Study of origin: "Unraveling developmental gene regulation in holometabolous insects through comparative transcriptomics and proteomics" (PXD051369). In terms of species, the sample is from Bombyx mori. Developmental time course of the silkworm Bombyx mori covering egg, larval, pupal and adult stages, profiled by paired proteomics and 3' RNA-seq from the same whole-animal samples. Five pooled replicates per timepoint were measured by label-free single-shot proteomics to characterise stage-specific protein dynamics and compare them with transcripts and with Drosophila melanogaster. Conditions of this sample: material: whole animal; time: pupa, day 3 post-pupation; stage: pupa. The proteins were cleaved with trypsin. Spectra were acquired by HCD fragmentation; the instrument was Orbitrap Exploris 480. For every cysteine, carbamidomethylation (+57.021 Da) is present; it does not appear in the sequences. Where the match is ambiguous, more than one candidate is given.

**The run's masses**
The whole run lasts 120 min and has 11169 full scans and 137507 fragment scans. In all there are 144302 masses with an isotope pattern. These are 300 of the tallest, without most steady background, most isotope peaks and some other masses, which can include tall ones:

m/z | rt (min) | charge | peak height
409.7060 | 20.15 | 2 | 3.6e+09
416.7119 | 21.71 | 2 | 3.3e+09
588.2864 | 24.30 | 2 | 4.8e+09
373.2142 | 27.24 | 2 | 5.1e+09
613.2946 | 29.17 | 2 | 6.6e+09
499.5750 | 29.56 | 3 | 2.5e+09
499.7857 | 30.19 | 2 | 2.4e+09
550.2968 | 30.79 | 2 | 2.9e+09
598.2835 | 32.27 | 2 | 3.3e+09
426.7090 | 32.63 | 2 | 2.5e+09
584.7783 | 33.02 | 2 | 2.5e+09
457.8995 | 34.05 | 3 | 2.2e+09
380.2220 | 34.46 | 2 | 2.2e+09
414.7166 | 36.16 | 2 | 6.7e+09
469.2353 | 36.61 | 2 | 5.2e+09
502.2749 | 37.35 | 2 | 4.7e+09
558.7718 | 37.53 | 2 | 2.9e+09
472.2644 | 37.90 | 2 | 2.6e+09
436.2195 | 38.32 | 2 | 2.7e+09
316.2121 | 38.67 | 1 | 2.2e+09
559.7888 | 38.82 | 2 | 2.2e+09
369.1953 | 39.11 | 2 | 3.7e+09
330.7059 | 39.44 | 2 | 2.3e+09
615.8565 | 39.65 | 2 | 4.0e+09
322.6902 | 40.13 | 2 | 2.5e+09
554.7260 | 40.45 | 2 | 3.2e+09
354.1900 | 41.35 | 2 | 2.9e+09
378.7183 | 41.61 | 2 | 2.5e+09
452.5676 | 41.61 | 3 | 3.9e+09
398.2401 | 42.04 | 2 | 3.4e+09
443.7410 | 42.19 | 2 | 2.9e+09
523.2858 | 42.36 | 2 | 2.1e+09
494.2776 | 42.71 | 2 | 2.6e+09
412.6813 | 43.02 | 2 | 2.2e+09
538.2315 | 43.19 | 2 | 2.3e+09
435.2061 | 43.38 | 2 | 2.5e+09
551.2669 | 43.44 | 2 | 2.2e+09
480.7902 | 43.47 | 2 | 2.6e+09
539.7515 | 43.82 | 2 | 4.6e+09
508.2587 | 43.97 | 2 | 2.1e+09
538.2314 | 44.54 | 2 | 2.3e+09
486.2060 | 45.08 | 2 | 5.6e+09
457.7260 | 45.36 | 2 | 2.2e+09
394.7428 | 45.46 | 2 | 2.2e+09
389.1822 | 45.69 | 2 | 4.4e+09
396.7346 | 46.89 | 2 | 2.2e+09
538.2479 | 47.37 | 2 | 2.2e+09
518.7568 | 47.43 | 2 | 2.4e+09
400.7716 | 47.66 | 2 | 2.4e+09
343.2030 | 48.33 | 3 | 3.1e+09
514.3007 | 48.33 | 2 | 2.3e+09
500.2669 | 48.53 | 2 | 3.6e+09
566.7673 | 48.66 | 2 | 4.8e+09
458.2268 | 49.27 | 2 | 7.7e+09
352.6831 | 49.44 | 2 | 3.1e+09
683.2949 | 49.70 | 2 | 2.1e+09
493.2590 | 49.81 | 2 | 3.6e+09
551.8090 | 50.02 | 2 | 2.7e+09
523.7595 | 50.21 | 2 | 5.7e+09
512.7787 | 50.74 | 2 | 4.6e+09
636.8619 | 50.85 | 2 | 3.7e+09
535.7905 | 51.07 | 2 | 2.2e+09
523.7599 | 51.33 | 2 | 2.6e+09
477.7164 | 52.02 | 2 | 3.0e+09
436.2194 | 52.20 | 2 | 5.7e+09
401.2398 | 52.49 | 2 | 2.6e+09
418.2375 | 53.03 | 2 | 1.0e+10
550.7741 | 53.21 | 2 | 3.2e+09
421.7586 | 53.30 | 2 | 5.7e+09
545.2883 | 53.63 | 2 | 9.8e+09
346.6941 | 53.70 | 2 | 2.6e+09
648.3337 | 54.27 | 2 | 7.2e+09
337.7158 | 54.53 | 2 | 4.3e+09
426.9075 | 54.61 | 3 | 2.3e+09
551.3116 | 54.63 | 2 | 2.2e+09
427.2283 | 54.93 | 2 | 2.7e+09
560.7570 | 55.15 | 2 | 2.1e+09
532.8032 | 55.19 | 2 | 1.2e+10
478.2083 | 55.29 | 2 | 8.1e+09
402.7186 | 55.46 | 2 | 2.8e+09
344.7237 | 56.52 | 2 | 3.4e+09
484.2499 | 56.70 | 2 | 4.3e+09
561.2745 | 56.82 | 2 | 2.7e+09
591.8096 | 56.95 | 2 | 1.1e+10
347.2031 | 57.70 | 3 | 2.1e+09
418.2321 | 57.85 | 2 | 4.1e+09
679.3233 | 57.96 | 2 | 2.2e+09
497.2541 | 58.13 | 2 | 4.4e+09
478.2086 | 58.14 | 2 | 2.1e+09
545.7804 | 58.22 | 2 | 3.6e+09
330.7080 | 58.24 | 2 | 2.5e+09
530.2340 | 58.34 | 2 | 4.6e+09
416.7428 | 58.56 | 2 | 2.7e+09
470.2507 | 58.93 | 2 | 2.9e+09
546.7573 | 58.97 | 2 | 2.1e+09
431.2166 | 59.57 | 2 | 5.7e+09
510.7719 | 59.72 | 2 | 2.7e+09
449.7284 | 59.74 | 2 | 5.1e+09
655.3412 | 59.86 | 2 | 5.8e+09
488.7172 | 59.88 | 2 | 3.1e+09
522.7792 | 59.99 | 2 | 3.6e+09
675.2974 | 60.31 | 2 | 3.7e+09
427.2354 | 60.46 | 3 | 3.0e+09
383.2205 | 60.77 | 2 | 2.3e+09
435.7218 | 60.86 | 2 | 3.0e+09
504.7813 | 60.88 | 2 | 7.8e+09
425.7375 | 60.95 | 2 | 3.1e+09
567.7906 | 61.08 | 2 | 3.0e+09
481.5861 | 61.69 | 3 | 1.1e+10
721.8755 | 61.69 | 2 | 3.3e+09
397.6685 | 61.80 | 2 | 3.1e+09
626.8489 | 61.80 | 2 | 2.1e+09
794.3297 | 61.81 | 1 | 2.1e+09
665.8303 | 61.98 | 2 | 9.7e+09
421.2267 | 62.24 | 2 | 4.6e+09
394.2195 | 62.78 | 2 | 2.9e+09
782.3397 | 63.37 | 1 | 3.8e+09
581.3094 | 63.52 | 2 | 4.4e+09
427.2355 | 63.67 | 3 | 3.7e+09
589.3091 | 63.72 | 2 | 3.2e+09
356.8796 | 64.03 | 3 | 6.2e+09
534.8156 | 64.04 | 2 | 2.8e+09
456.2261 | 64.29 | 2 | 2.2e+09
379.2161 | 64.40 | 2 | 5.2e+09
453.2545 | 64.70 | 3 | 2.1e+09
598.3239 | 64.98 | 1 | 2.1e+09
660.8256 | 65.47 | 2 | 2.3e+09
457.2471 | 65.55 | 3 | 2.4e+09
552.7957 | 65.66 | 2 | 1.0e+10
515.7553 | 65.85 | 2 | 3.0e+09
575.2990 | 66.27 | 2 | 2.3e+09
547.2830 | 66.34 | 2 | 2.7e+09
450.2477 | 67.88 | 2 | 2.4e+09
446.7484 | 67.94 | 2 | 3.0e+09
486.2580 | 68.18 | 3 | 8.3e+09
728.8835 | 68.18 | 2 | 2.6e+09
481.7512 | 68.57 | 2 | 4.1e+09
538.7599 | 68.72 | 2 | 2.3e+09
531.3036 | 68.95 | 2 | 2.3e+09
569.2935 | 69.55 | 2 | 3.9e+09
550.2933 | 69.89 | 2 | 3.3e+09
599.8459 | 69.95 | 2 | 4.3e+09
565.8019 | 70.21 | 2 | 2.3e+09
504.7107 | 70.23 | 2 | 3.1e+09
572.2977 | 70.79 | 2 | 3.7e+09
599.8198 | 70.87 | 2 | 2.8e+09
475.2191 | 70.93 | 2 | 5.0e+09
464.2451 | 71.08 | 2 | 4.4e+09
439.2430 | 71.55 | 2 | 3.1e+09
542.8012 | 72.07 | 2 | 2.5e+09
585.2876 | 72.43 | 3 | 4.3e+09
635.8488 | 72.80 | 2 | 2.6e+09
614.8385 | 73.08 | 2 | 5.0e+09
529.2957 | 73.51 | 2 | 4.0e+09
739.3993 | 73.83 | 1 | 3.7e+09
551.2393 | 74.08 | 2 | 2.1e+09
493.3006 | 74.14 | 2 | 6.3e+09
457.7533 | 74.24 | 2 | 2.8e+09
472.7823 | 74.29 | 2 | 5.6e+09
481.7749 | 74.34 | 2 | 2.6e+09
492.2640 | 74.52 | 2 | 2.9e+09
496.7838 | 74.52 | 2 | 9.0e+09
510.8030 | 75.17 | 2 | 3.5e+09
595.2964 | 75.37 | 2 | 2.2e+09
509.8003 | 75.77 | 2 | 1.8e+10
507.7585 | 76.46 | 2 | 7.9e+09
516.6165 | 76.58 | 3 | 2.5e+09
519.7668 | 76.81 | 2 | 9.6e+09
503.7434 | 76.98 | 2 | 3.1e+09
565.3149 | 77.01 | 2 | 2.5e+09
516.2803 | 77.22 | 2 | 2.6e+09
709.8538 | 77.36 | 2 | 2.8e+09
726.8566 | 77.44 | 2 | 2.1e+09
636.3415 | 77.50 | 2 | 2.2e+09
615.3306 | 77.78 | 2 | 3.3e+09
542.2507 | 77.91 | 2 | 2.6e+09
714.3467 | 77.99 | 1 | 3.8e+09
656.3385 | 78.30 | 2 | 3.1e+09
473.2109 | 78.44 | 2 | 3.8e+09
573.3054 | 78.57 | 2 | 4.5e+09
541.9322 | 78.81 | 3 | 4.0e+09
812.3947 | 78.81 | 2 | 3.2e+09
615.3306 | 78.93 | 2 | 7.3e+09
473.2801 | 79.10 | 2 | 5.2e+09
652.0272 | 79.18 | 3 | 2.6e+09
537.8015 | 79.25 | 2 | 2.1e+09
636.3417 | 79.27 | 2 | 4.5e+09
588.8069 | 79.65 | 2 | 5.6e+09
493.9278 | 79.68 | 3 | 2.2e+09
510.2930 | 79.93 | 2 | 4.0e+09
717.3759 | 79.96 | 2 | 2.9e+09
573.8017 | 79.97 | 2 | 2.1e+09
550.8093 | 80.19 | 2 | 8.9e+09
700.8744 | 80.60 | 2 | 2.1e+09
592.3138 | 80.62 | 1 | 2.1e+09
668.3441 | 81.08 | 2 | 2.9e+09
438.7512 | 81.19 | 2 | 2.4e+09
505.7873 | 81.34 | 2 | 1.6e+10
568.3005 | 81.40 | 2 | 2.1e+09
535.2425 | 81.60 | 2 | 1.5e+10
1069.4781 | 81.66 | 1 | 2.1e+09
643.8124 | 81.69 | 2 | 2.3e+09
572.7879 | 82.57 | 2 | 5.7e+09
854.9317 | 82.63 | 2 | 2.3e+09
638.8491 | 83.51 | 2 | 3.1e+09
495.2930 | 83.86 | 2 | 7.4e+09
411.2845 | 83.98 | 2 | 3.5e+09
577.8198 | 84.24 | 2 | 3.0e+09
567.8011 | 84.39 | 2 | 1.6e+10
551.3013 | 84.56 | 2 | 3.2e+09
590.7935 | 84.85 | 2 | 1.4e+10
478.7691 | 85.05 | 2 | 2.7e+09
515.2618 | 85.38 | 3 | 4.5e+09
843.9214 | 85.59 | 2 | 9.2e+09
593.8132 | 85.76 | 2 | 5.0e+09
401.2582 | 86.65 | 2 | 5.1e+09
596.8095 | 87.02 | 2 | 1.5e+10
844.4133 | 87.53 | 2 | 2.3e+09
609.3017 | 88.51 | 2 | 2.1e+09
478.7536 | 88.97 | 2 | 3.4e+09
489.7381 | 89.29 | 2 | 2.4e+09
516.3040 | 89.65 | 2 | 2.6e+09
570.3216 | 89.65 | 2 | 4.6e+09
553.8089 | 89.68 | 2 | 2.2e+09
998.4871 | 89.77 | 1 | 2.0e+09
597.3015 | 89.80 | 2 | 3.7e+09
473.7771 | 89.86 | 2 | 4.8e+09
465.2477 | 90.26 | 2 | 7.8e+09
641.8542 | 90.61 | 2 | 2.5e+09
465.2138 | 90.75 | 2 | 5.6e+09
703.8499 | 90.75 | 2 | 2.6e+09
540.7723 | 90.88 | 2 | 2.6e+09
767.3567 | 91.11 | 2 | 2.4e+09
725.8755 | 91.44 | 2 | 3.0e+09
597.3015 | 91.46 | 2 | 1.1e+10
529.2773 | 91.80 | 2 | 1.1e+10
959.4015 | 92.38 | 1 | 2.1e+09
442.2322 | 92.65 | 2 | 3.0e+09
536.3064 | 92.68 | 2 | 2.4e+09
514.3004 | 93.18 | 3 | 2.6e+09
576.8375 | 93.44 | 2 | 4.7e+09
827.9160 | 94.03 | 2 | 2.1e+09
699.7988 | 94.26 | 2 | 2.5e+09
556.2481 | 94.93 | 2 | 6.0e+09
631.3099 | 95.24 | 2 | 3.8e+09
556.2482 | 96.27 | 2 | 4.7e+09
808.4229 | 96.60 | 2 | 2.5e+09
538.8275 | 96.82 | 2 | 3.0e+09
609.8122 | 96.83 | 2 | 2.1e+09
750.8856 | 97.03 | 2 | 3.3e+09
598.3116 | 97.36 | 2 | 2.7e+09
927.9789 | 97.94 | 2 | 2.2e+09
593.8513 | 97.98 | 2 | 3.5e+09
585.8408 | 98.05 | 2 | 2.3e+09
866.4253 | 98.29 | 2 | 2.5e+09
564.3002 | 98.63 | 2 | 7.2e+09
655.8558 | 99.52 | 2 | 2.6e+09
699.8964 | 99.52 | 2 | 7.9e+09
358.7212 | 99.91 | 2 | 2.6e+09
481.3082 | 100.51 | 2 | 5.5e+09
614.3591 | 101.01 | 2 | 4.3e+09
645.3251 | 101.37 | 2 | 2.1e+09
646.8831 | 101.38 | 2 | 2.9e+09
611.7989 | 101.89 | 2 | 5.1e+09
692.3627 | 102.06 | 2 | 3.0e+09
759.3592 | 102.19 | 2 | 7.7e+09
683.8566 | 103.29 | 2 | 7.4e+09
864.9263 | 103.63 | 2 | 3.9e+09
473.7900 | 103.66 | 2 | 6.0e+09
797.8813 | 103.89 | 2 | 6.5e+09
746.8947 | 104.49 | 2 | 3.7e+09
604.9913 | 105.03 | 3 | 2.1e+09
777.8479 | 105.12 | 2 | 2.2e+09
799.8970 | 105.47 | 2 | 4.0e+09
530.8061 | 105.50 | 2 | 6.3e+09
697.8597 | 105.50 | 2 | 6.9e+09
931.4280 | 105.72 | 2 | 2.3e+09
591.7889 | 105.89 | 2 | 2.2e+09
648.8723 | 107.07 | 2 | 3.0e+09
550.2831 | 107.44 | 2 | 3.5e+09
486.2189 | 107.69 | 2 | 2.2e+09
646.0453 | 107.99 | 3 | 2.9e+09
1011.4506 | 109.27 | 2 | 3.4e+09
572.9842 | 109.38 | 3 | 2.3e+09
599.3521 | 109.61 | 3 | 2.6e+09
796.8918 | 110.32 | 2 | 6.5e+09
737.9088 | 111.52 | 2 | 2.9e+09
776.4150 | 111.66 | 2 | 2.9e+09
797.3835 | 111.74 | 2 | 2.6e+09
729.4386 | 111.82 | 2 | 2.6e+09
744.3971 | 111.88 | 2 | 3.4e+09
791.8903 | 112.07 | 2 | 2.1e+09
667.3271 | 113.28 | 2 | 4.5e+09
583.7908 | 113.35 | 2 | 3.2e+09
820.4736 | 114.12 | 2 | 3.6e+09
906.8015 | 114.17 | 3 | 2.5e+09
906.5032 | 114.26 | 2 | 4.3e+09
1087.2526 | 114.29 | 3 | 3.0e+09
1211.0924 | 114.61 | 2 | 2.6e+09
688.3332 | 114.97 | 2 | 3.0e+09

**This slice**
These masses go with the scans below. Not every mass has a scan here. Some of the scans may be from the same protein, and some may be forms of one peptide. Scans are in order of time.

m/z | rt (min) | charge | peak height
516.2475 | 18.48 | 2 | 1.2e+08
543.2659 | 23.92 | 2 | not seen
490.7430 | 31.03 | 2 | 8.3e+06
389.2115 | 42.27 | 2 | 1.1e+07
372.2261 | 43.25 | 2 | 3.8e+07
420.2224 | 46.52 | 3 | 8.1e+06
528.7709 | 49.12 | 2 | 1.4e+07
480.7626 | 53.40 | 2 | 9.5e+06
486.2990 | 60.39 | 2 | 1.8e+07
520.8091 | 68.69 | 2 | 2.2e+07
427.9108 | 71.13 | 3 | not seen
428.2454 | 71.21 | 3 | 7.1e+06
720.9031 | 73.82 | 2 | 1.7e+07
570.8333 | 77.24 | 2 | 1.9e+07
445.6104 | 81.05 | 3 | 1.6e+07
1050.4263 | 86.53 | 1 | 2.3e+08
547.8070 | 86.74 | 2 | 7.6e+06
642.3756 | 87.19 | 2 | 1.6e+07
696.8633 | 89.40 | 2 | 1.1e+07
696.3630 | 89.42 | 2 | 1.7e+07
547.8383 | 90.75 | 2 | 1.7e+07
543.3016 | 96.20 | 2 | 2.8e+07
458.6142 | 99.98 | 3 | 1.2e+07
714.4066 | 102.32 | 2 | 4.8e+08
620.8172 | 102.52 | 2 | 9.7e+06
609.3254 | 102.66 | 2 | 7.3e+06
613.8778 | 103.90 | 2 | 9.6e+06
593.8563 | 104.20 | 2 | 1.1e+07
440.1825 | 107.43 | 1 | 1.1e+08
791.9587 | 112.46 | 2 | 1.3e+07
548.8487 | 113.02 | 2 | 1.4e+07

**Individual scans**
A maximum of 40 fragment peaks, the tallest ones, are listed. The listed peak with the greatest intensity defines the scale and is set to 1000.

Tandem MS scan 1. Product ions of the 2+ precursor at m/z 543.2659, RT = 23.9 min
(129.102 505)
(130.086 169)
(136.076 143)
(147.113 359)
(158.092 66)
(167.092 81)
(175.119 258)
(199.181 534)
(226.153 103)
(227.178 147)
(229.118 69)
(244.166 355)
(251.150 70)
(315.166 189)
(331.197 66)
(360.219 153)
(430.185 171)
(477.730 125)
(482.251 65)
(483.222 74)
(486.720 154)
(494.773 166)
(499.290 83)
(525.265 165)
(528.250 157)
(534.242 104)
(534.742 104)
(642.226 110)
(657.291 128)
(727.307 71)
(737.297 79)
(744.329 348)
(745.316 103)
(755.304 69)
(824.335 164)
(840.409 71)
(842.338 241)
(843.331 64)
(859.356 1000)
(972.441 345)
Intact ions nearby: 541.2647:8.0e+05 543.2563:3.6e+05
Fragment ions:
175.119,y1
528.250,y4
657.291,y5
744.329,y6
859.356,y7
430.185,y7^2
972.441,y8
486.720,y8^2
227.178,b2
158.092,y1-NH3
727.307,y6-NH3
842.338,y7-NH3
199.181,a2
534.742,p-NH3^2
229.118,int(LD)
Proposed peptide: ILDSESHER (confidence 99%)
From: TOG domain-containing protein (A0A8R2LZP2)

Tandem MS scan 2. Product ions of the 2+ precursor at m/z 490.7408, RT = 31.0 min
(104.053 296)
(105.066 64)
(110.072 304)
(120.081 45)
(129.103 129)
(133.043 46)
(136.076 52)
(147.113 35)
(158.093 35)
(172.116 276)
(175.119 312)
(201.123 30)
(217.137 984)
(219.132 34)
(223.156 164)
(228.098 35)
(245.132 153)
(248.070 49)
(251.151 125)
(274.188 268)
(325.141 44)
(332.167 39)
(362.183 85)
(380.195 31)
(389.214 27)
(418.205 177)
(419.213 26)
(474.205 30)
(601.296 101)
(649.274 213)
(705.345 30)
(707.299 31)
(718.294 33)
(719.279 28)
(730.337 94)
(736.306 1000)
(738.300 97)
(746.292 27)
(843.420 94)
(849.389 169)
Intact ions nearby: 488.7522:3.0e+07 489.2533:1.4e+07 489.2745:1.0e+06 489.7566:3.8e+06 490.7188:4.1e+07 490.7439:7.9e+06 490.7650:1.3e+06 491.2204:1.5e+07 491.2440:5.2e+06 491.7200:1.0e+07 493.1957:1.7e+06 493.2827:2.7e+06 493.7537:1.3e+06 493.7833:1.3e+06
Fragment ions:
175.119,y1
274.188,y2
389.214,y3
601.296,y5
730.337,y6
843.420,y7
251.151,b2
380.195,b3
707.299,b6
158.093,y1-NH3
362.183,b3-H2O
223.156,a2
110.072,imm(H)
Proposed peptide: HLEPDDVR (confidence 90%)
From: TOG domain-containing protein (A0A8R2LZP2)

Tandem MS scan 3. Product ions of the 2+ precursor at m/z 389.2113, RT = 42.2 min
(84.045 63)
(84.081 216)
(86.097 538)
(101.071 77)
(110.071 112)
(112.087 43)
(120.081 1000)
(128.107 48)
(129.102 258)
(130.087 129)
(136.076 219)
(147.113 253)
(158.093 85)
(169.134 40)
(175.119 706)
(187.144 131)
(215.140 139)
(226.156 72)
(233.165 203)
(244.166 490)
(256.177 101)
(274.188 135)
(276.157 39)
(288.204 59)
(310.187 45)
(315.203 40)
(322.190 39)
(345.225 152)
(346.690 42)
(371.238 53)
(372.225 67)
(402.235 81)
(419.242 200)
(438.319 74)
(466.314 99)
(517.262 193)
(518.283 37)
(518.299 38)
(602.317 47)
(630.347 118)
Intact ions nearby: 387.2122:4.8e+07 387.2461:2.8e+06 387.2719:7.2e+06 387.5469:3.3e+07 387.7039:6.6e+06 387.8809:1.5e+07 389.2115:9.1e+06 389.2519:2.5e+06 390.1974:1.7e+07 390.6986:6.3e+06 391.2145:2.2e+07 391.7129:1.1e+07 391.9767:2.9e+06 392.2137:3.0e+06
Fragment ions:
147.113,y1
244.166,y2
315.203,y3
402.235,y4
517.262,y5
630.347,y6
129.102,y1-H2O
130.087,y1-NH3
226.156,y2-H2O
233.165,a2
84.081,imm(K-NH3)
86.097,imm(L/I)
120.081,imm(F)
Proposed peptide: FLDSAPK (confidence 99%)
From: TOG domain-containing protein (A0A8R2LZP2)

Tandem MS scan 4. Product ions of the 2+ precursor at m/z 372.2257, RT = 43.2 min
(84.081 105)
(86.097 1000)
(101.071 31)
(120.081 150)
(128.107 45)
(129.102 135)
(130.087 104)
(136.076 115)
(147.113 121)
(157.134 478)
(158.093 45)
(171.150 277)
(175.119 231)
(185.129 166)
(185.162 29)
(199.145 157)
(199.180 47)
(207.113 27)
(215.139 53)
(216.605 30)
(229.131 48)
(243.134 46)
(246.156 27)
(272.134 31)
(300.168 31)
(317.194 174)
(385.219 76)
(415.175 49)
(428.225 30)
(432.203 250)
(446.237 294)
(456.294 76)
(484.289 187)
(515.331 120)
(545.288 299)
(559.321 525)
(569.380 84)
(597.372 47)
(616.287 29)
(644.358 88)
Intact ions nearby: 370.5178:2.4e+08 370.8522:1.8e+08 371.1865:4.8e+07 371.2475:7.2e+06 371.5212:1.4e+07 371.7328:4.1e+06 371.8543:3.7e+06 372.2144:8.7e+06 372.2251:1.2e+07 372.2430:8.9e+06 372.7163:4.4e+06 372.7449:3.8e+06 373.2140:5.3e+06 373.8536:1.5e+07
Fragment ions:
175.119,y1
246.156,y2
317.194,y3
446.237,y4
559.321,y5
185.129,b2
158.093,y1-NH3
229.131,y2-NH3
300.168,y3-NH3
428.225,y4-H2O
157.134,a2
215.139,int(LE-CO)
243.134,int(LE)
86.097,imm(L/I)
Proposed peptide: ALLEAAR (confidence 99%)
From: TOG domain-containing protein (A0A8R2LZP2)

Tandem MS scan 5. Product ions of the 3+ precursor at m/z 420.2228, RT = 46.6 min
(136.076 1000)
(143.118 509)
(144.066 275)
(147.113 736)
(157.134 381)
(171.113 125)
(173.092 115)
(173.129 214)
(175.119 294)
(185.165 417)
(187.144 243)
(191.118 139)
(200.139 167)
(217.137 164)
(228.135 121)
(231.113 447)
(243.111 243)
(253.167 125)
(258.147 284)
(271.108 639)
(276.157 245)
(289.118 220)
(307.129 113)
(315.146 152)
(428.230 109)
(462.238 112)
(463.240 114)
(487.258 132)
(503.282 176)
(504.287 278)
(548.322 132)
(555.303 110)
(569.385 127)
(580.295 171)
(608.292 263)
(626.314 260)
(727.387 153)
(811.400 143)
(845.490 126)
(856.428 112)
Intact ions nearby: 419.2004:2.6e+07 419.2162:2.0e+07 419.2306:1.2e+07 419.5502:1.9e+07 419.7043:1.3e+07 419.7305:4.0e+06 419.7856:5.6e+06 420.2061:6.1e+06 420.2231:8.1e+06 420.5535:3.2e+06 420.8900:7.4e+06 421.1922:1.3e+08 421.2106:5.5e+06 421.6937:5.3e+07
Fragment ions:
175.119,y1
555.303,y5
727.387,y7
856.428,y8
157.134,a2
Proposed peptide: ALFAETAAHTAR (confidence 70%)
From: TOG domain-containing protein (A0A8R2LZP2), if the peptide is right

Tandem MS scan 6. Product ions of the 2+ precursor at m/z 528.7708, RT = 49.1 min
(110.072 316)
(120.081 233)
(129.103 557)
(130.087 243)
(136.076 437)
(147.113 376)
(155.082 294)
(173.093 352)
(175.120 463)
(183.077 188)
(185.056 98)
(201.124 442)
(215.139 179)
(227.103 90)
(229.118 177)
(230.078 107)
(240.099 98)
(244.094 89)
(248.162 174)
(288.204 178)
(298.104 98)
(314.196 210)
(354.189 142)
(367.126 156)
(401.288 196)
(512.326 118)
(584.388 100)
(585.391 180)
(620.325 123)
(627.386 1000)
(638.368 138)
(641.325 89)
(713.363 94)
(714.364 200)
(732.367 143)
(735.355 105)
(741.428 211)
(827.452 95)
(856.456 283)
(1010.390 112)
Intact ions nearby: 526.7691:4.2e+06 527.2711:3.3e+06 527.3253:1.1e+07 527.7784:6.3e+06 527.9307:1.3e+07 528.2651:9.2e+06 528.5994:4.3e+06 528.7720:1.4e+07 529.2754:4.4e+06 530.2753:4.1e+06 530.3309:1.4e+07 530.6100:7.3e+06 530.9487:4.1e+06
Fragment ions:
175.120,y1
288.204,y2
401.288,y3
627.386,y5
314.196,y5^2
741.428,y6
856.456,y7
512.326,y4-H2O
183.077,b2-H2O
298.104,b3-H2O
173.093,a2
Proposed peptide: EADNPELLR (confidence 99%)
From: TOG domain-containing protein (A0A8R2LZP2)

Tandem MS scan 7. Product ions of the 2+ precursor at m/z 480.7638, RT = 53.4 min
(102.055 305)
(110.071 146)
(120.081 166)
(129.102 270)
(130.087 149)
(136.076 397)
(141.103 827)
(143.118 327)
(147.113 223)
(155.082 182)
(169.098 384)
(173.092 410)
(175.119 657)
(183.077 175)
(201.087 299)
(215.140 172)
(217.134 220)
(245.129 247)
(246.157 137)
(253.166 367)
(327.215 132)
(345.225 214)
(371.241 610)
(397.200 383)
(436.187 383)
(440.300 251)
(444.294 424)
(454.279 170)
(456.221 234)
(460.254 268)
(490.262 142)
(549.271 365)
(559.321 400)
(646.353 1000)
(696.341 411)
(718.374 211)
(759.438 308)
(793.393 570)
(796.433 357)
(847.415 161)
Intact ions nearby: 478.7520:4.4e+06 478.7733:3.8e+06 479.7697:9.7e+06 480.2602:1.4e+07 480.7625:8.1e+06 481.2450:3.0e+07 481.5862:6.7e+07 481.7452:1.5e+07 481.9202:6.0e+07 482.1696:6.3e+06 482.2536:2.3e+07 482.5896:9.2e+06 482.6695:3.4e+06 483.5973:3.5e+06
Fragment ions:
175.119,y1
246.157,y2
345.225,y3
444.294,y4
559.321,y5
646.353,y6
759.438,y7
201.087,b2
327.215,y3-H2O
183.077,b2-H2O
102.055,a1
173.092,a2
Proposed peptide: EALSDVVAR selected as M+1 (confidence 99%)
From: TOG domain-containing protein (A0A8R2LZP2)

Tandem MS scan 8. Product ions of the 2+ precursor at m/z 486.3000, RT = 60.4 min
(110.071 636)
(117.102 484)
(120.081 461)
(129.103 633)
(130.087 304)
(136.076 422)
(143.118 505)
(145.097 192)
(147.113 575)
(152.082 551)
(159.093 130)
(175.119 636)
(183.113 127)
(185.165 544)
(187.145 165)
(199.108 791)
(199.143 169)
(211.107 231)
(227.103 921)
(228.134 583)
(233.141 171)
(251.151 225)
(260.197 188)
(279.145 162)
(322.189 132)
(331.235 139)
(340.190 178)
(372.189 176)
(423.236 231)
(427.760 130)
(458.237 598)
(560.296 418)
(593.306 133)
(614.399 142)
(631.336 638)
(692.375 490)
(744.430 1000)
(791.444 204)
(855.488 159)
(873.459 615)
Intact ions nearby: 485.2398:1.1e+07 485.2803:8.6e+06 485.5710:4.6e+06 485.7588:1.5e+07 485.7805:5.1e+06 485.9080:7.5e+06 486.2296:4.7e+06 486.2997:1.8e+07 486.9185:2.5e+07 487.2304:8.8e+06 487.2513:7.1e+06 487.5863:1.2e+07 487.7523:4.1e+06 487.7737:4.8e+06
Fragment ions:
147.113,y1
260.197,y2
331.235,y3
228.134,b2
129.103,y1-H2O
130.087,y1-NH3
855.488,y9-NH3
427.760,y9-H2O^2
211.107,b2-NH3
Proposed peptide: VQLSAAAALK (confidence 75%)
From: TOG domain-containing protein (A0A8R2LZP2), if the peptide is right

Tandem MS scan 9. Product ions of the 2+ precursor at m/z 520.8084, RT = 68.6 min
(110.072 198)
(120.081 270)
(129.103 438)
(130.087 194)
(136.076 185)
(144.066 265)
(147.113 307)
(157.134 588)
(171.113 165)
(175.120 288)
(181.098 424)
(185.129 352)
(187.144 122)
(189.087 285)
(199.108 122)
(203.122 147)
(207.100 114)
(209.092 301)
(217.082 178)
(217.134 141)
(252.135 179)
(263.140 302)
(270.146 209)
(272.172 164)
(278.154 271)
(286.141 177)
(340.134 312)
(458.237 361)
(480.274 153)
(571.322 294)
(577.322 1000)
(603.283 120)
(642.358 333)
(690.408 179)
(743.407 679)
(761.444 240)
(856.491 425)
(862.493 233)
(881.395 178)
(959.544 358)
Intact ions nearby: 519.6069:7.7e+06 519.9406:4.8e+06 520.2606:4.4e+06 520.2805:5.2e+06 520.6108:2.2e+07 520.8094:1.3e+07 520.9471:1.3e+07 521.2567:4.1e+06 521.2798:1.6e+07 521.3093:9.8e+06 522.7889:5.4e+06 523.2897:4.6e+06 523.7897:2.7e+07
Fragment ions:
175.120,y1
458.237,y4
571.322,y5
642.358,y6
743.407,y7
856.491,y8
185.129,b2
157.134,a2
Proposed peptide: AIITALGPER (confidence 99%)
From: TOG domain-containing protein (A0A8R2LZP2)

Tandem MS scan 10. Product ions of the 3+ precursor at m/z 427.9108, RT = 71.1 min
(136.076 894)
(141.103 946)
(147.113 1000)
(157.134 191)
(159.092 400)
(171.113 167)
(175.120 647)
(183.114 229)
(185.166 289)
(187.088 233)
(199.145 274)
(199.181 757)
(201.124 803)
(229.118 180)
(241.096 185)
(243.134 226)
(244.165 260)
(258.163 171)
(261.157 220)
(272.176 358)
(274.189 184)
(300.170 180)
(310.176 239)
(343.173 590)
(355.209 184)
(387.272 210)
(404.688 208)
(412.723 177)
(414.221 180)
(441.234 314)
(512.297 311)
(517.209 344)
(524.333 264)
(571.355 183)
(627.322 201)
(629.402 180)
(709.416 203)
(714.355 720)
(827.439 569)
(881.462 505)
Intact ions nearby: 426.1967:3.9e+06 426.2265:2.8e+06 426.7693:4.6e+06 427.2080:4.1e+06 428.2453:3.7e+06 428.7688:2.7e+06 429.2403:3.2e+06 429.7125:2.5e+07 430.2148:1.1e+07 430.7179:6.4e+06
Fragment ions:
175.120,y1
512.297,y4
627.322,y5
714.355,y6
827.439,y7
414.221,y7^2
199.181,a2
Proposed peptide: LIEVLSDSHLR (confidence 99%)
From: TOG domain-containing protein (A0A8R2LZP2)

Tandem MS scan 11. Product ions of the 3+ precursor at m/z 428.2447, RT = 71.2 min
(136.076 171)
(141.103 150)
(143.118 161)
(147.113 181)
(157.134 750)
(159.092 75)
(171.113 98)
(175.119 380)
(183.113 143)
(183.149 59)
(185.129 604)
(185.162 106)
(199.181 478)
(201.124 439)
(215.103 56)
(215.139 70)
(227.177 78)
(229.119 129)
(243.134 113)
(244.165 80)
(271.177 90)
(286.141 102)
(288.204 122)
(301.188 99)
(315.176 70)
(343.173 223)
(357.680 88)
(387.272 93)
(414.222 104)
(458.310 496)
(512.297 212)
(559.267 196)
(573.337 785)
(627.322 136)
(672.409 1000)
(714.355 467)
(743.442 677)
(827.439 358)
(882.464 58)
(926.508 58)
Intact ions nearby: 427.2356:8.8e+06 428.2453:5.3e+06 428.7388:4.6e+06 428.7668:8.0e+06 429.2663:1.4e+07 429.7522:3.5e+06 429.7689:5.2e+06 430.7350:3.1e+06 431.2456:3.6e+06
Fragment ions:
175.119,y1
288.204,y2
512.297,y4
627.322,y5
714.355,y6
357.680,y6^2
827.439,y7
414.222,y7^2
926.508,y8
227.177,b2
271.177,y2-NH3
199.181,a2
Proposed peptide: LIEVLSDSHLR selected as M+1 (confidence 99%)
From: TOG domain-containing protein (A0A8R2LZP2)

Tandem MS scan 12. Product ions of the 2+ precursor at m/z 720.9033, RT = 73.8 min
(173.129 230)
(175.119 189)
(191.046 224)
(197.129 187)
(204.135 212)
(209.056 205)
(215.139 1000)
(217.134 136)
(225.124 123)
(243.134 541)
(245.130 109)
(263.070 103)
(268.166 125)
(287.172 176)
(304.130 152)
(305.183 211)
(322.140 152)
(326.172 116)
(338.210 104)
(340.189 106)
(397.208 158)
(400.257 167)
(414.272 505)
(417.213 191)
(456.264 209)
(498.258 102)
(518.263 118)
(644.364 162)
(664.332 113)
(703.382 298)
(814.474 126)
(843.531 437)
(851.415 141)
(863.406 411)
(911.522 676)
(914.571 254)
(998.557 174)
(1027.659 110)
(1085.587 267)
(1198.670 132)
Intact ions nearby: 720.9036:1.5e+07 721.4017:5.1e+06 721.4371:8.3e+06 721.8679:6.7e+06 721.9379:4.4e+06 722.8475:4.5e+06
Fragment ions:
414.272,y4
644.364,y6
814.474,y8
911.522,y9
456.264,y9^2
998.557,y10
1085.587,y11
1198.670,y12
243.134,b2
225.124,b2-H2O
338.210,b3-H2O
215.139,a2
268.166,int(PGI)
397.208,int(EPAV)
498.258,int(PGITE)
Proposed peptide: EILSSPGITEPAVK (confidence 99%)
From: TOG domain-containing protein (A0A8R2LZP2)

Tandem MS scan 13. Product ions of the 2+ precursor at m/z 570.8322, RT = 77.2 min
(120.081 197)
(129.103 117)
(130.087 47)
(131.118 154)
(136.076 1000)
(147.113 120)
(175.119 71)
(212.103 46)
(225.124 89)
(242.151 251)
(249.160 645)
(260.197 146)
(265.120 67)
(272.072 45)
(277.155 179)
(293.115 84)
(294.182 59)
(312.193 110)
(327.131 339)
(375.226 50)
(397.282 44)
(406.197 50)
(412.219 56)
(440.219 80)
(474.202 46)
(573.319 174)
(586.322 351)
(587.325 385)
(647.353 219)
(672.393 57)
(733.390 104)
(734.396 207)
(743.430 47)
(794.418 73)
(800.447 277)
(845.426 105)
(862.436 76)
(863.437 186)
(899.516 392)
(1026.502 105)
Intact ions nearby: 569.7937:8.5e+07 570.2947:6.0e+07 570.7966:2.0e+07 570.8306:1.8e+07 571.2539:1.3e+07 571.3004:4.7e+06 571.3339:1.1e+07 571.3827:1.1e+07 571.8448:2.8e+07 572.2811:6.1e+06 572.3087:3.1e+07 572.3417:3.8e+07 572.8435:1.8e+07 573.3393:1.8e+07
Fragment ions:
175.119,y1
573.319,y5
672.393,y6
743.430,y7
800.447,y8
899.516,y9
242.151,b2
225.124,b2-NH3
Proposed peptide: LQVGAVPAVMR (confidence 98%)
From: TOG domain-containing protein (A0A8R2LZP2)
Probably mixed in: LYEFPNDLK, charge 2, m/z 569.79; its peaks: y1 147.113, y2 260.197, b2 277.155, y3 375.226, b3 406.197, y5 586.322, y6 733.390, y7 862.436

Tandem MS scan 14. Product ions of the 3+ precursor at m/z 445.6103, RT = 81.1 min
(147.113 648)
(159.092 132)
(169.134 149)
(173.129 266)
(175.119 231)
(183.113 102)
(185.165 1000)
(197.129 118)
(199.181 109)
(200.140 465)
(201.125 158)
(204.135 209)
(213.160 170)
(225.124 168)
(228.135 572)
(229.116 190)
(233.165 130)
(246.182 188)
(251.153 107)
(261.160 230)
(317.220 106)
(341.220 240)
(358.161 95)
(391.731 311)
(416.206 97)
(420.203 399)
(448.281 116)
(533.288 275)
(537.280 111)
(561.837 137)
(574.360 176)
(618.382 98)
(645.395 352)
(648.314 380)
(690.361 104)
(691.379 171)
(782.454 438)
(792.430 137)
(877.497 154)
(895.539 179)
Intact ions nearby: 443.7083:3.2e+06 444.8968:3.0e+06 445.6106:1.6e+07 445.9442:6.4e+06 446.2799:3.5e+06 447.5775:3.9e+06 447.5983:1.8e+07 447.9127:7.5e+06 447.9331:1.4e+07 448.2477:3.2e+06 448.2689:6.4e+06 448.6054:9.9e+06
Fragment ions:
147.113,y1
246.182,y2
317.220,y3
574.360,y6
645.395,y7
782.454,y8
391.731,y8^2
895.539,y9
561.837,y11^2
618.382,y12^2
213.160,b2
185.165,a2
200.140,int(IN-CO)
228.135,int(IN)
251.153,int(LH)
341.220,int(INL)
Proposed peptide: VINLLHAASVAVK (confidence 99%)
From: TOG domain-containing protein (A0A8R2LZP2)

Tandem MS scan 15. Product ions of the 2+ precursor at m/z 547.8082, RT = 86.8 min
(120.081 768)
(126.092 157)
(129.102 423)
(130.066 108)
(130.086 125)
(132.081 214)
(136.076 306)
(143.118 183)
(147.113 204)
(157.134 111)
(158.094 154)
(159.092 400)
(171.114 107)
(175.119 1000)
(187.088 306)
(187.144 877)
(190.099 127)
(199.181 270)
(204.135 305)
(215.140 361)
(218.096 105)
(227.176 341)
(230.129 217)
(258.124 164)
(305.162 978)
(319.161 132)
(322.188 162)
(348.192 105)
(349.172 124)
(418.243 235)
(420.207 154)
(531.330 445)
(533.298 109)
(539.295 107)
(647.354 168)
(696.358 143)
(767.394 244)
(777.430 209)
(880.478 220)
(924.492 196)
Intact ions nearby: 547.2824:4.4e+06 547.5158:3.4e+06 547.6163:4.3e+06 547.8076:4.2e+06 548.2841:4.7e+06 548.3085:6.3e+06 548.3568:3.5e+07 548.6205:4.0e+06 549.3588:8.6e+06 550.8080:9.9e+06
Fragment ions:
147.113,y1
349.172,y3
420.207,y4
533.298,y5
696.358,y6
767.394,y7
880.478,y8
215.140,b2
129.102,y1-H2O
130.086,y1-NH3
187.144,a2
539.295,p-NH3^2
348.192,int(LAY)
136.076,imm(Y)
Proposed peptide: TLLAYLASDK (confidence 99%)
From: TOG domain-containing protein (A0A8R2LZP2)

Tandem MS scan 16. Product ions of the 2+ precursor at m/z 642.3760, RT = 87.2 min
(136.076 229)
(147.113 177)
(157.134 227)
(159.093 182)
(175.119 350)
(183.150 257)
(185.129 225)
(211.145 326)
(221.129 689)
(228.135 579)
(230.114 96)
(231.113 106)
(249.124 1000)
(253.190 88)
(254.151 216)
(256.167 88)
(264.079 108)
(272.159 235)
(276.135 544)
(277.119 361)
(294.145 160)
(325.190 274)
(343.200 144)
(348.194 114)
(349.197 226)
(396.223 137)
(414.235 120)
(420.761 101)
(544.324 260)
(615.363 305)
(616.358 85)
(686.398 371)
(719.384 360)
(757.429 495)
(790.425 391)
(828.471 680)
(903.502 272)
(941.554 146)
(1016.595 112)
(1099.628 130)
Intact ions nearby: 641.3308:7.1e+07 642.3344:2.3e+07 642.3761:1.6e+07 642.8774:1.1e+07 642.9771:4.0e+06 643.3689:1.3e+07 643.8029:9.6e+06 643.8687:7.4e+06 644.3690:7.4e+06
Fragment ions:
175.119,y1
544.324,y6
615.363,y7
686.398,y8
757.429,y9
828.471,y10
941.554,y11
1099.628,y13
185.129,b2
272.159,b3
343.200,b4
254.151,b3-H2O
325.190,b4-H2O
157.134,a2
256.167,int(ALA)
Proposed peptide: ALSALAAAAGGALAR (confidence 99%)
From: TOG domain-containing protein (A0A8R2LZP2)

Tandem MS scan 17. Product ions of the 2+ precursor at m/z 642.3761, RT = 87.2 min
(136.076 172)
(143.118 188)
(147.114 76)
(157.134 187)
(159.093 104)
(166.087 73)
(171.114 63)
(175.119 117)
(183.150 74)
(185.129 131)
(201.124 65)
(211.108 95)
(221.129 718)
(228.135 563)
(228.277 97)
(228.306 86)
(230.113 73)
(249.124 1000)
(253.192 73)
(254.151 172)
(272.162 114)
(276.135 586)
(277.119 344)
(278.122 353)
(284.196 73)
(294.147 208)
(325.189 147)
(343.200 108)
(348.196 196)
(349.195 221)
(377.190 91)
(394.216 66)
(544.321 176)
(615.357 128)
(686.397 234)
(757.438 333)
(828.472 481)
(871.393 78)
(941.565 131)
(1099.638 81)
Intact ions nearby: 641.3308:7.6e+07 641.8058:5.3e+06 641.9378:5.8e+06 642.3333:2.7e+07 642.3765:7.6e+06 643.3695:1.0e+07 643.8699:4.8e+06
Same precursor as scan 16 and at about the same time. Recurring here: scan 16's y1, y6, y7, y8, y9, y10, y11 and y13.
Fragment ions:
175.119,y1
544.321,y6
615.357,y7
686.397,y8
757.438,y9
828.472,y10
941.565,y11
1099.638,y13
185.129,b2
272.162,b3
343.200,b4
254.151,b3-H2O
325.189,b4-H2O
157.134,a2
Proposed peptide: ALSALAAAAGGALAR (confidence 99%)
From: TOG domain-containing protein (A0A8R2LZP2)

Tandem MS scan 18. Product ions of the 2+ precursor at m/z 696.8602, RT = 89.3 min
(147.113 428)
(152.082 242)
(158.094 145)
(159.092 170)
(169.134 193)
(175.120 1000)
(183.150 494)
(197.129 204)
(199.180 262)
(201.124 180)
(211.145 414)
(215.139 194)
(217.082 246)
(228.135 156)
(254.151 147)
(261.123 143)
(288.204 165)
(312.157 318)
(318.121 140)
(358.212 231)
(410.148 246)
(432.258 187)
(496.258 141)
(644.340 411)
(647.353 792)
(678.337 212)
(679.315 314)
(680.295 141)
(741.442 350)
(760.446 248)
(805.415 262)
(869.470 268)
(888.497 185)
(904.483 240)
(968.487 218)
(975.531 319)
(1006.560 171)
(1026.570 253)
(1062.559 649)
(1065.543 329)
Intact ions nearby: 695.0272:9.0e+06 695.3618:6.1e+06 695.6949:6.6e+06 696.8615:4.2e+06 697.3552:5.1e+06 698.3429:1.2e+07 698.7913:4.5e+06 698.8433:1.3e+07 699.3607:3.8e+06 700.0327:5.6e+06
Fragment ions:
175.120,y1
647.353,y5
760.446,y6
888.497,y7
975.531,y8
1062.559,y9
217.082,b2
158.094,y1-NH3
312.157,b3-H2O
Proposed peptide: DTISSQLPVFER selected as M+1 (confidence 90%)
From: TOG domain-containing protein (A0A8R2LZP2)

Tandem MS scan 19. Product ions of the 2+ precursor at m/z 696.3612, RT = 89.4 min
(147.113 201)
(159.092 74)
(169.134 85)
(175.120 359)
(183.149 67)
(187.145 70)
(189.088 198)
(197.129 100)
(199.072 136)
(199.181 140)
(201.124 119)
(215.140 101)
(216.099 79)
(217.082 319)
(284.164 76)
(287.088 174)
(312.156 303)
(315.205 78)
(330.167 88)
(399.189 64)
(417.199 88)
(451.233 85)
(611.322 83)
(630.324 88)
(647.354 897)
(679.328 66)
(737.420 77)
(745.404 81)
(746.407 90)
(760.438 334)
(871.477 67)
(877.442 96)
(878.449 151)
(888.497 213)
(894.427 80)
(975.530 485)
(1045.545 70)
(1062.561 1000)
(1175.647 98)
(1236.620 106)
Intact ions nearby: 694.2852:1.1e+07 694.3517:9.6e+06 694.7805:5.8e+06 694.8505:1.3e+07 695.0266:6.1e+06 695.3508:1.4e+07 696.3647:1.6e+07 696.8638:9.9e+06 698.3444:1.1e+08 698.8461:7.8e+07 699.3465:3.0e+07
Fragment ions:
175.120,y1
451.233,y3
647.354,y5
760.438,y6
888.497,y7
975.530,y8
1062.561,y9
1175.647,y10
217.082,b2
330.167,b3
417.199,b4
630.324,y5-NH3
871.477,y7-NH3
1045.545,y9-NH3
199.072,b2-H2O
312.156,b3-H2O
399.189,b4-H2O
189.088,a2
169.134,int(PV-CO)
187.145,int(TI-CO)
197.129,int(PV)
201.124,int(IS)
215.140,int(TI)
216.099,int(SQ)
Proposed peptide: DTISSQLPVFER (confidence 99%)
From: TOG domain-containing protein (A0A8R2LZP2)

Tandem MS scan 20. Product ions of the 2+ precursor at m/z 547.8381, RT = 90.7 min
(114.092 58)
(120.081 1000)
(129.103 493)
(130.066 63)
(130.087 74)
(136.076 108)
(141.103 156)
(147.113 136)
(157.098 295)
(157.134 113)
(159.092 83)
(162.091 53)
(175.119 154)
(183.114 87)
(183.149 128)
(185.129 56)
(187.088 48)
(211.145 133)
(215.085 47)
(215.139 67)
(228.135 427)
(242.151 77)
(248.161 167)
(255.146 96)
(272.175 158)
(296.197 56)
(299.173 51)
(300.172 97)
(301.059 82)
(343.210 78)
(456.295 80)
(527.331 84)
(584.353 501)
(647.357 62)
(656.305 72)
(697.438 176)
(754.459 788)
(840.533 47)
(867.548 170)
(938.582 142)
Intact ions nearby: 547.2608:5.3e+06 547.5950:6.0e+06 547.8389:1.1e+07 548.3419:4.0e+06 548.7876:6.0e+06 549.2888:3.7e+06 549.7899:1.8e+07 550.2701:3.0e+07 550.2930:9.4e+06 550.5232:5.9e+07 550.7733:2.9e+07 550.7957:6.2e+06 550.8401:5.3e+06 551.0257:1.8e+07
Fragment ions:
175.119,y1
272.175,y2
343.210,y3
456.295,y4
527.331,y5
584.353,y6
697.438,y7
754.459,y8
867.548,y9
938.582,y10
157.098,b2
228.135,b3
255.146,y2-NH3
129.103,a2
157.134,int(AL-CO)
185.129,int(AL)
242.151,int(ALG)
299.173,int(GLGA)
Proposed peptide: GVALGLGALAPR (confidence 99%)
From: TOG domain-containing protein (A0A8R2LZP2)

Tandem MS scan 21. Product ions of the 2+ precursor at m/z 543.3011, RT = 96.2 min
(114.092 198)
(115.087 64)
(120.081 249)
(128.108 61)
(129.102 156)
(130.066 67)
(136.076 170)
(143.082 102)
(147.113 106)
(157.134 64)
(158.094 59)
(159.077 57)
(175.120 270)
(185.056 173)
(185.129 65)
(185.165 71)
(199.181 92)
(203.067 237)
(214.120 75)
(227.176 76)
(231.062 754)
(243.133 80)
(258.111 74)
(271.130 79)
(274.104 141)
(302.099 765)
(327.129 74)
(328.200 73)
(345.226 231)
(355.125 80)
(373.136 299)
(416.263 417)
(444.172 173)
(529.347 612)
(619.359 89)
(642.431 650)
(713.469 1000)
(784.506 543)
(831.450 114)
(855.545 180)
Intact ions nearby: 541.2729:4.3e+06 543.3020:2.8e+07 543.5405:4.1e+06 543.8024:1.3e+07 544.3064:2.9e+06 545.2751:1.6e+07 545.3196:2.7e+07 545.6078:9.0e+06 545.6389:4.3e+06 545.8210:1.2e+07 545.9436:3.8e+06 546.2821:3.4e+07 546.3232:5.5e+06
Fragment ions:
175.120,y1
345.226,y3
416.263,y4
529.347,y5
642.431,y6
713.469,y7
784.506,y8
855.545,y9
231.062,b2
302.099,b3
373.136,b4
444.172,b5
158.094,y1-NH3
328.200,y3-NH3
355.125,b4-H2O
203.067,a2
274.104,a3
115.087,int(AA-CO)
143.082,int(AA)
157.134,int(AL-CO)
185.129,int(AL)
199.181,int(LL-CO)
214.120,int(AAA)
227.176,int(LL)
258.111,int(DAA)
Proposed peptide: DDAAALLAGLR (confidence 99%)
From: TOG domain-containing protein (A0A8R2LZP2)

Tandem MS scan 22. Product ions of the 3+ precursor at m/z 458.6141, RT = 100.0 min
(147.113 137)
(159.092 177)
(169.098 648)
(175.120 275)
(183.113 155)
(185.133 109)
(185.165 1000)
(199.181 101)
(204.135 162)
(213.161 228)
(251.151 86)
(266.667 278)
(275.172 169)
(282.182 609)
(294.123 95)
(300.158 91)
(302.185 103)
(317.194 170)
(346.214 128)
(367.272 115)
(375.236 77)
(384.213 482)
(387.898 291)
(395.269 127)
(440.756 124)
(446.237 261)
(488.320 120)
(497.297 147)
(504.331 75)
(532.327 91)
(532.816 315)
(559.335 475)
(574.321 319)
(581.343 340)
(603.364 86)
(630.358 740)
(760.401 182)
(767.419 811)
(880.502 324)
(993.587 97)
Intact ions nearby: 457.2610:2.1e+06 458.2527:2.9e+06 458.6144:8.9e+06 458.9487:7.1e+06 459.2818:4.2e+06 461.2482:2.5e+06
Fragment ions:
175.120,y1
317.194,y3
446.237,y4
630.358,y6
767.419,y7
384.213,y7^2
880.502,y8
440.756,y8^2
993.587,y9
497.297,y9^2
532.816,y10^2
581.343,y11^2
387.898,y11^3
213.161,b2
185.165,a2
169.098,int(PA)
251.151,int(LH)
282.182,int(LPA)
395.269,int(LPAL)
532.327,int(PALLH)
603.364,int(PALLHA)
Proposed peptide: VLPALLHALEAAR (confidence 99%)
From: TOG domain-containing protein (A0A8R2LZP2)

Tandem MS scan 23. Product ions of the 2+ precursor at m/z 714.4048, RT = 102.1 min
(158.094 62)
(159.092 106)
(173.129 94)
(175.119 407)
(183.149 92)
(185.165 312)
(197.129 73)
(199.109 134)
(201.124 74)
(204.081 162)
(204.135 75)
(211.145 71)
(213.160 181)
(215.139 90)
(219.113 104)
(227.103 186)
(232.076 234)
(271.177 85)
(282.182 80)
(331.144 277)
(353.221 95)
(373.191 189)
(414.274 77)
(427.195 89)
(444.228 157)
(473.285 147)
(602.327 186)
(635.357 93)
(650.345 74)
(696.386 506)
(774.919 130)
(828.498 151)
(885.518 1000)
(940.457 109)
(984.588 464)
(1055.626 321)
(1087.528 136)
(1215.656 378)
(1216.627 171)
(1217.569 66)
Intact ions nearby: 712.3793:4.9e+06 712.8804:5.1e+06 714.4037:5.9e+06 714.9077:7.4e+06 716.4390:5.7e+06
Fragment ions:
175.119,y1
473.285,y4
602.327,y5
828.498,y7
885.518,y8
984.588,y9
1055.626,y10
1215.656,y11
213.160,b2
373.191,b3
444.228,b4
158.094,y1-NH3
185.165,a2
204.081,int(CA-CO)
232.076,int(CA)
331.144,int(VCA)
Proposed peptide: LVCAVGLLEAVQR (confidence 99%)
From: TOG domain-containing protein (A0A8R2LZP2)

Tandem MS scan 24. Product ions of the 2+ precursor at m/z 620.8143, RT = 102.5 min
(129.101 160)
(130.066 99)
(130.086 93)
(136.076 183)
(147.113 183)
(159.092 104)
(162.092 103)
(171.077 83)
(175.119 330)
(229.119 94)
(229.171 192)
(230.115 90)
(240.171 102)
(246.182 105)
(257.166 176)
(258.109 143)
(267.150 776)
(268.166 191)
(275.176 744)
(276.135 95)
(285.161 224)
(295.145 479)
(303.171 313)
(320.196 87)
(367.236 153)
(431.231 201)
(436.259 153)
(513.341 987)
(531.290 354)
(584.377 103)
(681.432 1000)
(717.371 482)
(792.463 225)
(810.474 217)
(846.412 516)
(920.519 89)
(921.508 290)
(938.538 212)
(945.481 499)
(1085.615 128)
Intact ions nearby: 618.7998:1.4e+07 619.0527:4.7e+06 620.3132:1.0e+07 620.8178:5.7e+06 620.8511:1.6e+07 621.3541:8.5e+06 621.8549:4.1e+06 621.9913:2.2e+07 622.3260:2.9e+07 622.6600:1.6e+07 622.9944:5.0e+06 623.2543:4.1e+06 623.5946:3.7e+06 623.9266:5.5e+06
Fragment ions:
175.119,y1
531.290,y5
717.371,y6
846.412,y7
945.481,y8
295.145,b2
267.150,a2
159.092,imm(W)
Proposed peptide: FFVEWGLADR selected as M+1 (confidence 99%)
From: TOG domain-containing protein (A0A8R2LZP2)

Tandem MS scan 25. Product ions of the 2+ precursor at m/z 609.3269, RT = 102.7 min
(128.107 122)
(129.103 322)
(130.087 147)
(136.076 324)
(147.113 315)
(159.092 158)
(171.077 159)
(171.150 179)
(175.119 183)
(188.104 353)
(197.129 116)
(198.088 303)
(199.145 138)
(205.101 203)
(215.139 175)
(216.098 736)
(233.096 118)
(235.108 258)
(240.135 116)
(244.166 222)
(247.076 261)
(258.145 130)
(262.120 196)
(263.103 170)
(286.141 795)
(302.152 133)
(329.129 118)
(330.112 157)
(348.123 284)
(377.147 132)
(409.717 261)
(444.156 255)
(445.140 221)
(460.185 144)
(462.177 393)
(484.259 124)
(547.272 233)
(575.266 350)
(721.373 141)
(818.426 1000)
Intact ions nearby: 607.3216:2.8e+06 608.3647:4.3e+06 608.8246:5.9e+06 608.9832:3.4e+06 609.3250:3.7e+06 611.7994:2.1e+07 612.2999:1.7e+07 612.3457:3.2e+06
Fragment ions:
147.113,y1
244.166,y2
721.373,y6
818.426,y7
409.717,y7^2
286.141,b3
129.103,y1-H2O
130.087,y1-NH3
258.145,a3
302.152,int(PGF)
575.266,int(PGFCL)
Proposed peptide: GDLLPGFCLPK selected as M+1 (confidence 99%)
From: TOG domain-containing protein (A0A8R2LZP2)

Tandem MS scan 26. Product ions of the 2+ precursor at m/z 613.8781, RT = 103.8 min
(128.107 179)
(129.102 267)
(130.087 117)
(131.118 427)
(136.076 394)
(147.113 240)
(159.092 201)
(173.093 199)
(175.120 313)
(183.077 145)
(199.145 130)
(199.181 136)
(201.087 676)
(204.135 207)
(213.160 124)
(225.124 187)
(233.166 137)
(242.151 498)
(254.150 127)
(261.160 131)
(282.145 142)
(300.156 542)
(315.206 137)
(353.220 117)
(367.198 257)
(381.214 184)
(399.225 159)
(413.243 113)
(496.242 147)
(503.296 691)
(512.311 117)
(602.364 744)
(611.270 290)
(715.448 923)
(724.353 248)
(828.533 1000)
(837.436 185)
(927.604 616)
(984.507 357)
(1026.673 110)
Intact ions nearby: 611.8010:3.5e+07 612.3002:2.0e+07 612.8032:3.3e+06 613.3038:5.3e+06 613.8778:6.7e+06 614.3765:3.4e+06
Fragment ions:
175.120,y1
503.296,y5
602.364,y6
715.448,y7
828.533,y8
927.604,y9
1026.673,y10
201.087,b2
300.156,b3
399.225,b4
512.311,b5
183.077,b2-H2O
282.145,b3-H2O
381.214,b4-H2O
173.093,a2
199.145,int(VV)
213.160,int(VL)
Proposed peptide: EAVVLLVGSLAR (confidence 99%)
From: TOG domain-containing protein (A0A8R2LZP2)

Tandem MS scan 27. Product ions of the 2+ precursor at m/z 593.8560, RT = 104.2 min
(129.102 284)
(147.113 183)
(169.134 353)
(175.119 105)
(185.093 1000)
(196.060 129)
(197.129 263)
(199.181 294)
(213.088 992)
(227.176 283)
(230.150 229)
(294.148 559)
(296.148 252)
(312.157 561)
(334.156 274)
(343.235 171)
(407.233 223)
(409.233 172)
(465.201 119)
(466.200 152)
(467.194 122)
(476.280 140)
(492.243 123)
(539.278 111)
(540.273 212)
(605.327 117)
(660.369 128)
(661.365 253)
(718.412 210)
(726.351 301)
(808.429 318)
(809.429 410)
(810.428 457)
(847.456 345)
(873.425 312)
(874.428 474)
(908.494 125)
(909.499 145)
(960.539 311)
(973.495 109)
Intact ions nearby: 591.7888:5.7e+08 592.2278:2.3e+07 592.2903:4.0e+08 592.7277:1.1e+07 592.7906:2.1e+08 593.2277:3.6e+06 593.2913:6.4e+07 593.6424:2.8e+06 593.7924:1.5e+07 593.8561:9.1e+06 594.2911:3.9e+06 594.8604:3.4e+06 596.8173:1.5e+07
Fragment ions:
175.119,y1
492.243,y4
605.327,y5
718.412,y6
847.456,y7
960.539,y8
227.176,b2
199.181,a2
Proposed peptide: LLIELIESTR (confidence 99%)
From: TOG domain-containing protein (A0A8R2LZP2)

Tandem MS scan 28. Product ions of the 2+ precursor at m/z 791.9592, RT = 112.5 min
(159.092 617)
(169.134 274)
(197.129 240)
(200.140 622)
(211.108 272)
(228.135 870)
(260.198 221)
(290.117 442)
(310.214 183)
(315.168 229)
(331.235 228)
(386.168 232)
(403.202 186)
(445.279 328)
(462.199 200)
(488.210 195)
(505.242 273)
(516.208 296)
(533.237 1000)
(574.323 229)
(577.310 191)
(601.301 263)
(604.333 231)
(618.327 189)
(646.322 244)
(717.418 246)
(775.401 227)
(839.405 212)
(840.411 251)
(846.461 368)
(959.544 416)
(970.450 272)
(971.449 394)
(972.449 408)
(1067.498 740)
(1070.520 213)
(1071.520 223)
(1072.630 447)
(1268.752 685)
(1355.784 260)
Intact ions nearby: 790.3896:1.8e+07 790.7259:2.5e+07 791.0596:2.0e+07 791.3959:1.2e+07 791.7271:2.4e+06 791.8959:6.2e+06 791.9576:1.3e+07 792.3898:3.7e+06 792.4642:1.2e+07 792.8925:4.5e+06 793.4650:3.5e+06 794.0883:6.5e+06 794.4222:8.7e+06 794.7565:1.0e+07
Fragment ions:
260.198,y2
604.333,y5
717.418,y6
846.461,y7
959.544,y8
1072.630,y9
1268.752,y11
1355.784,y12
228.135,b2
315.168,b3
211.108,b2-NH3
200.140,a2
310.214,int(PVL)
Proposed peptide: NLSPVLLEISEQLK (confidence 99%)
From: TOG domain-containing protein (A0A8R2LZP2)
Probably mixed in: TGMLLPTLDMTMMK, charge 2, m/z 791.89; its peaks: b3 290.117, b4 403.202, y8 970.450, y9 1067.498

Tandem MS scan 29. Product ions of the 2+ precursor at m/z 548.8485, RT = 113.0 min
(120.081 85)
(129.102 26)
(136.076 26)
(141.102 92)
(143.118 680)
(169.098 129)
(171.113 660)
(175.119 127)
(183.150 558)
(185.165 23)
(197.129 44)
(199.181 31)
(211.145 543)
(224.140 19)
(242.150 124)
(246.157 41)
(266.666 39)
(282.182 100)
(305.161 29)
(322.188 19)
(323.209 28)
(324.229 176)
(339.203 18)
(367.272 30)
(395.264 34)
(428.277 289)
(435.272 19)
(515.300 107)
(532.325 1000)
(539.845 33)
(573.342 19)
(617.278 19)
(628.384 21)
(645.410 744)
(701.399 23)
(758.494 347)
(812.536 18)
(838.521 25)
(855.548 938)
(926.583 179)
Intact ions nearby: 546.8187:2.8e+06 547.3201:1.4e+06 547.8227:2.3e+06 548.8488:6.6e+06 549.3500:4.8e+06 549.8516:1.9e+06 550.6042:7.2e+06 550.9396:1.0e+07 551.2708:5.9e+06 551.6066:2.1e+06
Fragment ions:
175.119,y1
322.188,y2
435.272,y3
532.325,y4
645.410,y5
323.209,y5^2
758.494,y6
855.548,y7
428.277,y7^2
926.583,y8
171.113,b2
242.150,b3
339.203,b4
305.161,y2-NH3
515.300,y4-NH3
628.384,y5-NH3
838.521,y7-NH3
224.140,b3-H2O
143.118,a2
539.845,p-H2O^2
141.102,int(AP-CO)
169.098,int(AP)
183.150,int(PI-CO)
211.145,int(PI)
282.182,int(IAP)
324.229,int(PIL)
395.264,int(IAPI)
120.081,imm(F)
Proposed peptide: GIAPILPLFR (confidence 99%)
From: TOG domain-containing protein (A0A8R2LZP2)

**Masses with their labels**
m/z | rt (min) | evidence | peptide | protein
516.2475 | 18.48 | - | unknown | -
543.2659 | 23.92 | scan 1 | ILDSESHER | TOG domain-containing protein (A0A8R2LZP2)
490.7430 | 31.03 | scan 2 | HLEPDDVR | TOG domain-containing protein (A0A8R2LZP2)
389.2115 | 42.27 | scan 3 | FLDSAPK | TOG domain-containing protein (A0A8R2LZP2)
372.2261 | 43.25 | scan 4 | ALLEAAR | TOG domain-containing protein (A0A8R2LZP2)
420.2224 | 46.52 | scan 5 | ALFAETAAHTAR (uncertain) | TOG domain-containing protein (A0A8R2LZP2), if the peptide is right
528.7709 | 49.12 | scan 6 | EADNPELLR | TOG domain-containing protein (A0A8R2LZP2)
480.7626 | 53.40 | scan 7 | EALSDVVAR selected as M+1 | TOG domain-containing protein (A0A8R2LZP2)
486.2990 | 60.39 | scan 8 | VQLSAAAALK (uncertain) | TOG domain-containing protein (A0A8R2LZP2), if the peptide is right
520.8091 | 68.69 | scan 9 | AIITALGPER | TOG domain-containing protein (A0A8R2LZP2)
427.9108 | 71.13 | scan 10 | LIEVLSDSHLR | TOG domain-containing protein (A0A8R2LZP2)
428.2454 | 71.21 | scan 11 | LIEVLSDSHLR selected as M+1 | TOG domain-containing protein (A0A8R2LZP2)
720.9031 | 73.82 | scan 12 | EILSSPGITEPAVK | TOG domain-containing protein (A0A8R2LZP2)
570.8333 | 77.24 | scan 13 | LQVGAVPAVMR | TOG domain-containing protein (A0A8R2LZP2)
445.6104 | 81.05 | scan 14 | VINLLHAASVAVK | TOG domain-containing protein (A0A8R2LZP2)
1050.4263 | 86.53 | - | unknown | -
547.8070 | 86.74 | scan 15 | TLLAYLASDK | TOG domain-containing protein (A0A8R2LZP2)
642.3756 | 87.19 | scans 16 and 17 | ALSALAAAAGGALAR | TOG domain-containing protein (A0A8R2LZP2)
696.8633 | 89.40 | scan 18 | DTISSQLPVFER selected as M+1 | TOG domain-containing protein (A0A8R2LZP2)
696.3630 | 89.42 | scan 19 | DTISSQLPVFER | TOG domain-containing protein (A0A8R2LZP2)
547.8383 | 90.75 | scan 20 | GVALGLGALAPR | TOG domain-containing protein (A0A8R2LZP2)
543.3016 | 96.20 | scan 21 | DDAAALLAGLR | TOG domain-containing protein (A0A8R2LZP2)
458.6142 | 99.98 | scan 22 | VLPALLHALEAAR | TOG domain-containing protein (A0A8R2LZP2)
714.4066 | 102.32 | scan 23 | LVCAVGLLEAVQR | TOG domain-containing protein (A0A8R2LZP2)
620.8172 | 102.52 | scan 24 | FFVEWGLADR selected as M+1 | TOG domain-containing protein (A0A8R2LZP2)
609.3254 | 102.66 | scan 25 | GDLLPGFCLPK selected as M+1 | TOG domain-containing protein (A0A8R2LZP2)
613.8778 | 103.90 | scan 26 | EAVVLLVGSLAR | TOG domain-containing protein (A0A8R2LZP2)
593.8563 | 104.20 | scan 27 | LLIELIESTR | TOG domain-containing protein (A0A8R2LZP2)
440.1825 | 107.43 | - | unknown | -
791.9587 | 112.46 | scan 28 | NLSPVLLEISEQLK | TOG domain-containing protein (A0A8R2LZP2)
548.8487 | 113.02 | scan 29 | GIAPILPLFR | TOG domain-containing protein (A0A8R2LZP2)

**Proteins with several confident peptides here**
- Scans 1, 2, 3, 4, 6, 7, 9, 10, 11, 12, 13, 14, 15, 16, 17, 18, 19, 20, 21, 22, 23, 24, 25, 26, 27, 28 and 29: 24 peptides of TOG domain-containing protein (A0A8R2LZP2). These scans cover residues 34-47, 87-100, 393-401, 847-859, 943-955, 1031-1040, 1050-1056, 1066-1076, 1223-1255, 1277-1295, 1304-1323, 1532-1542, 1861-1870, 2087-2101, 2106-2118, 2242-2262, 2505-2514, 2572-2580 and 2631-2639 of its 2659 residues. Scans 5 and 8 may belong here too.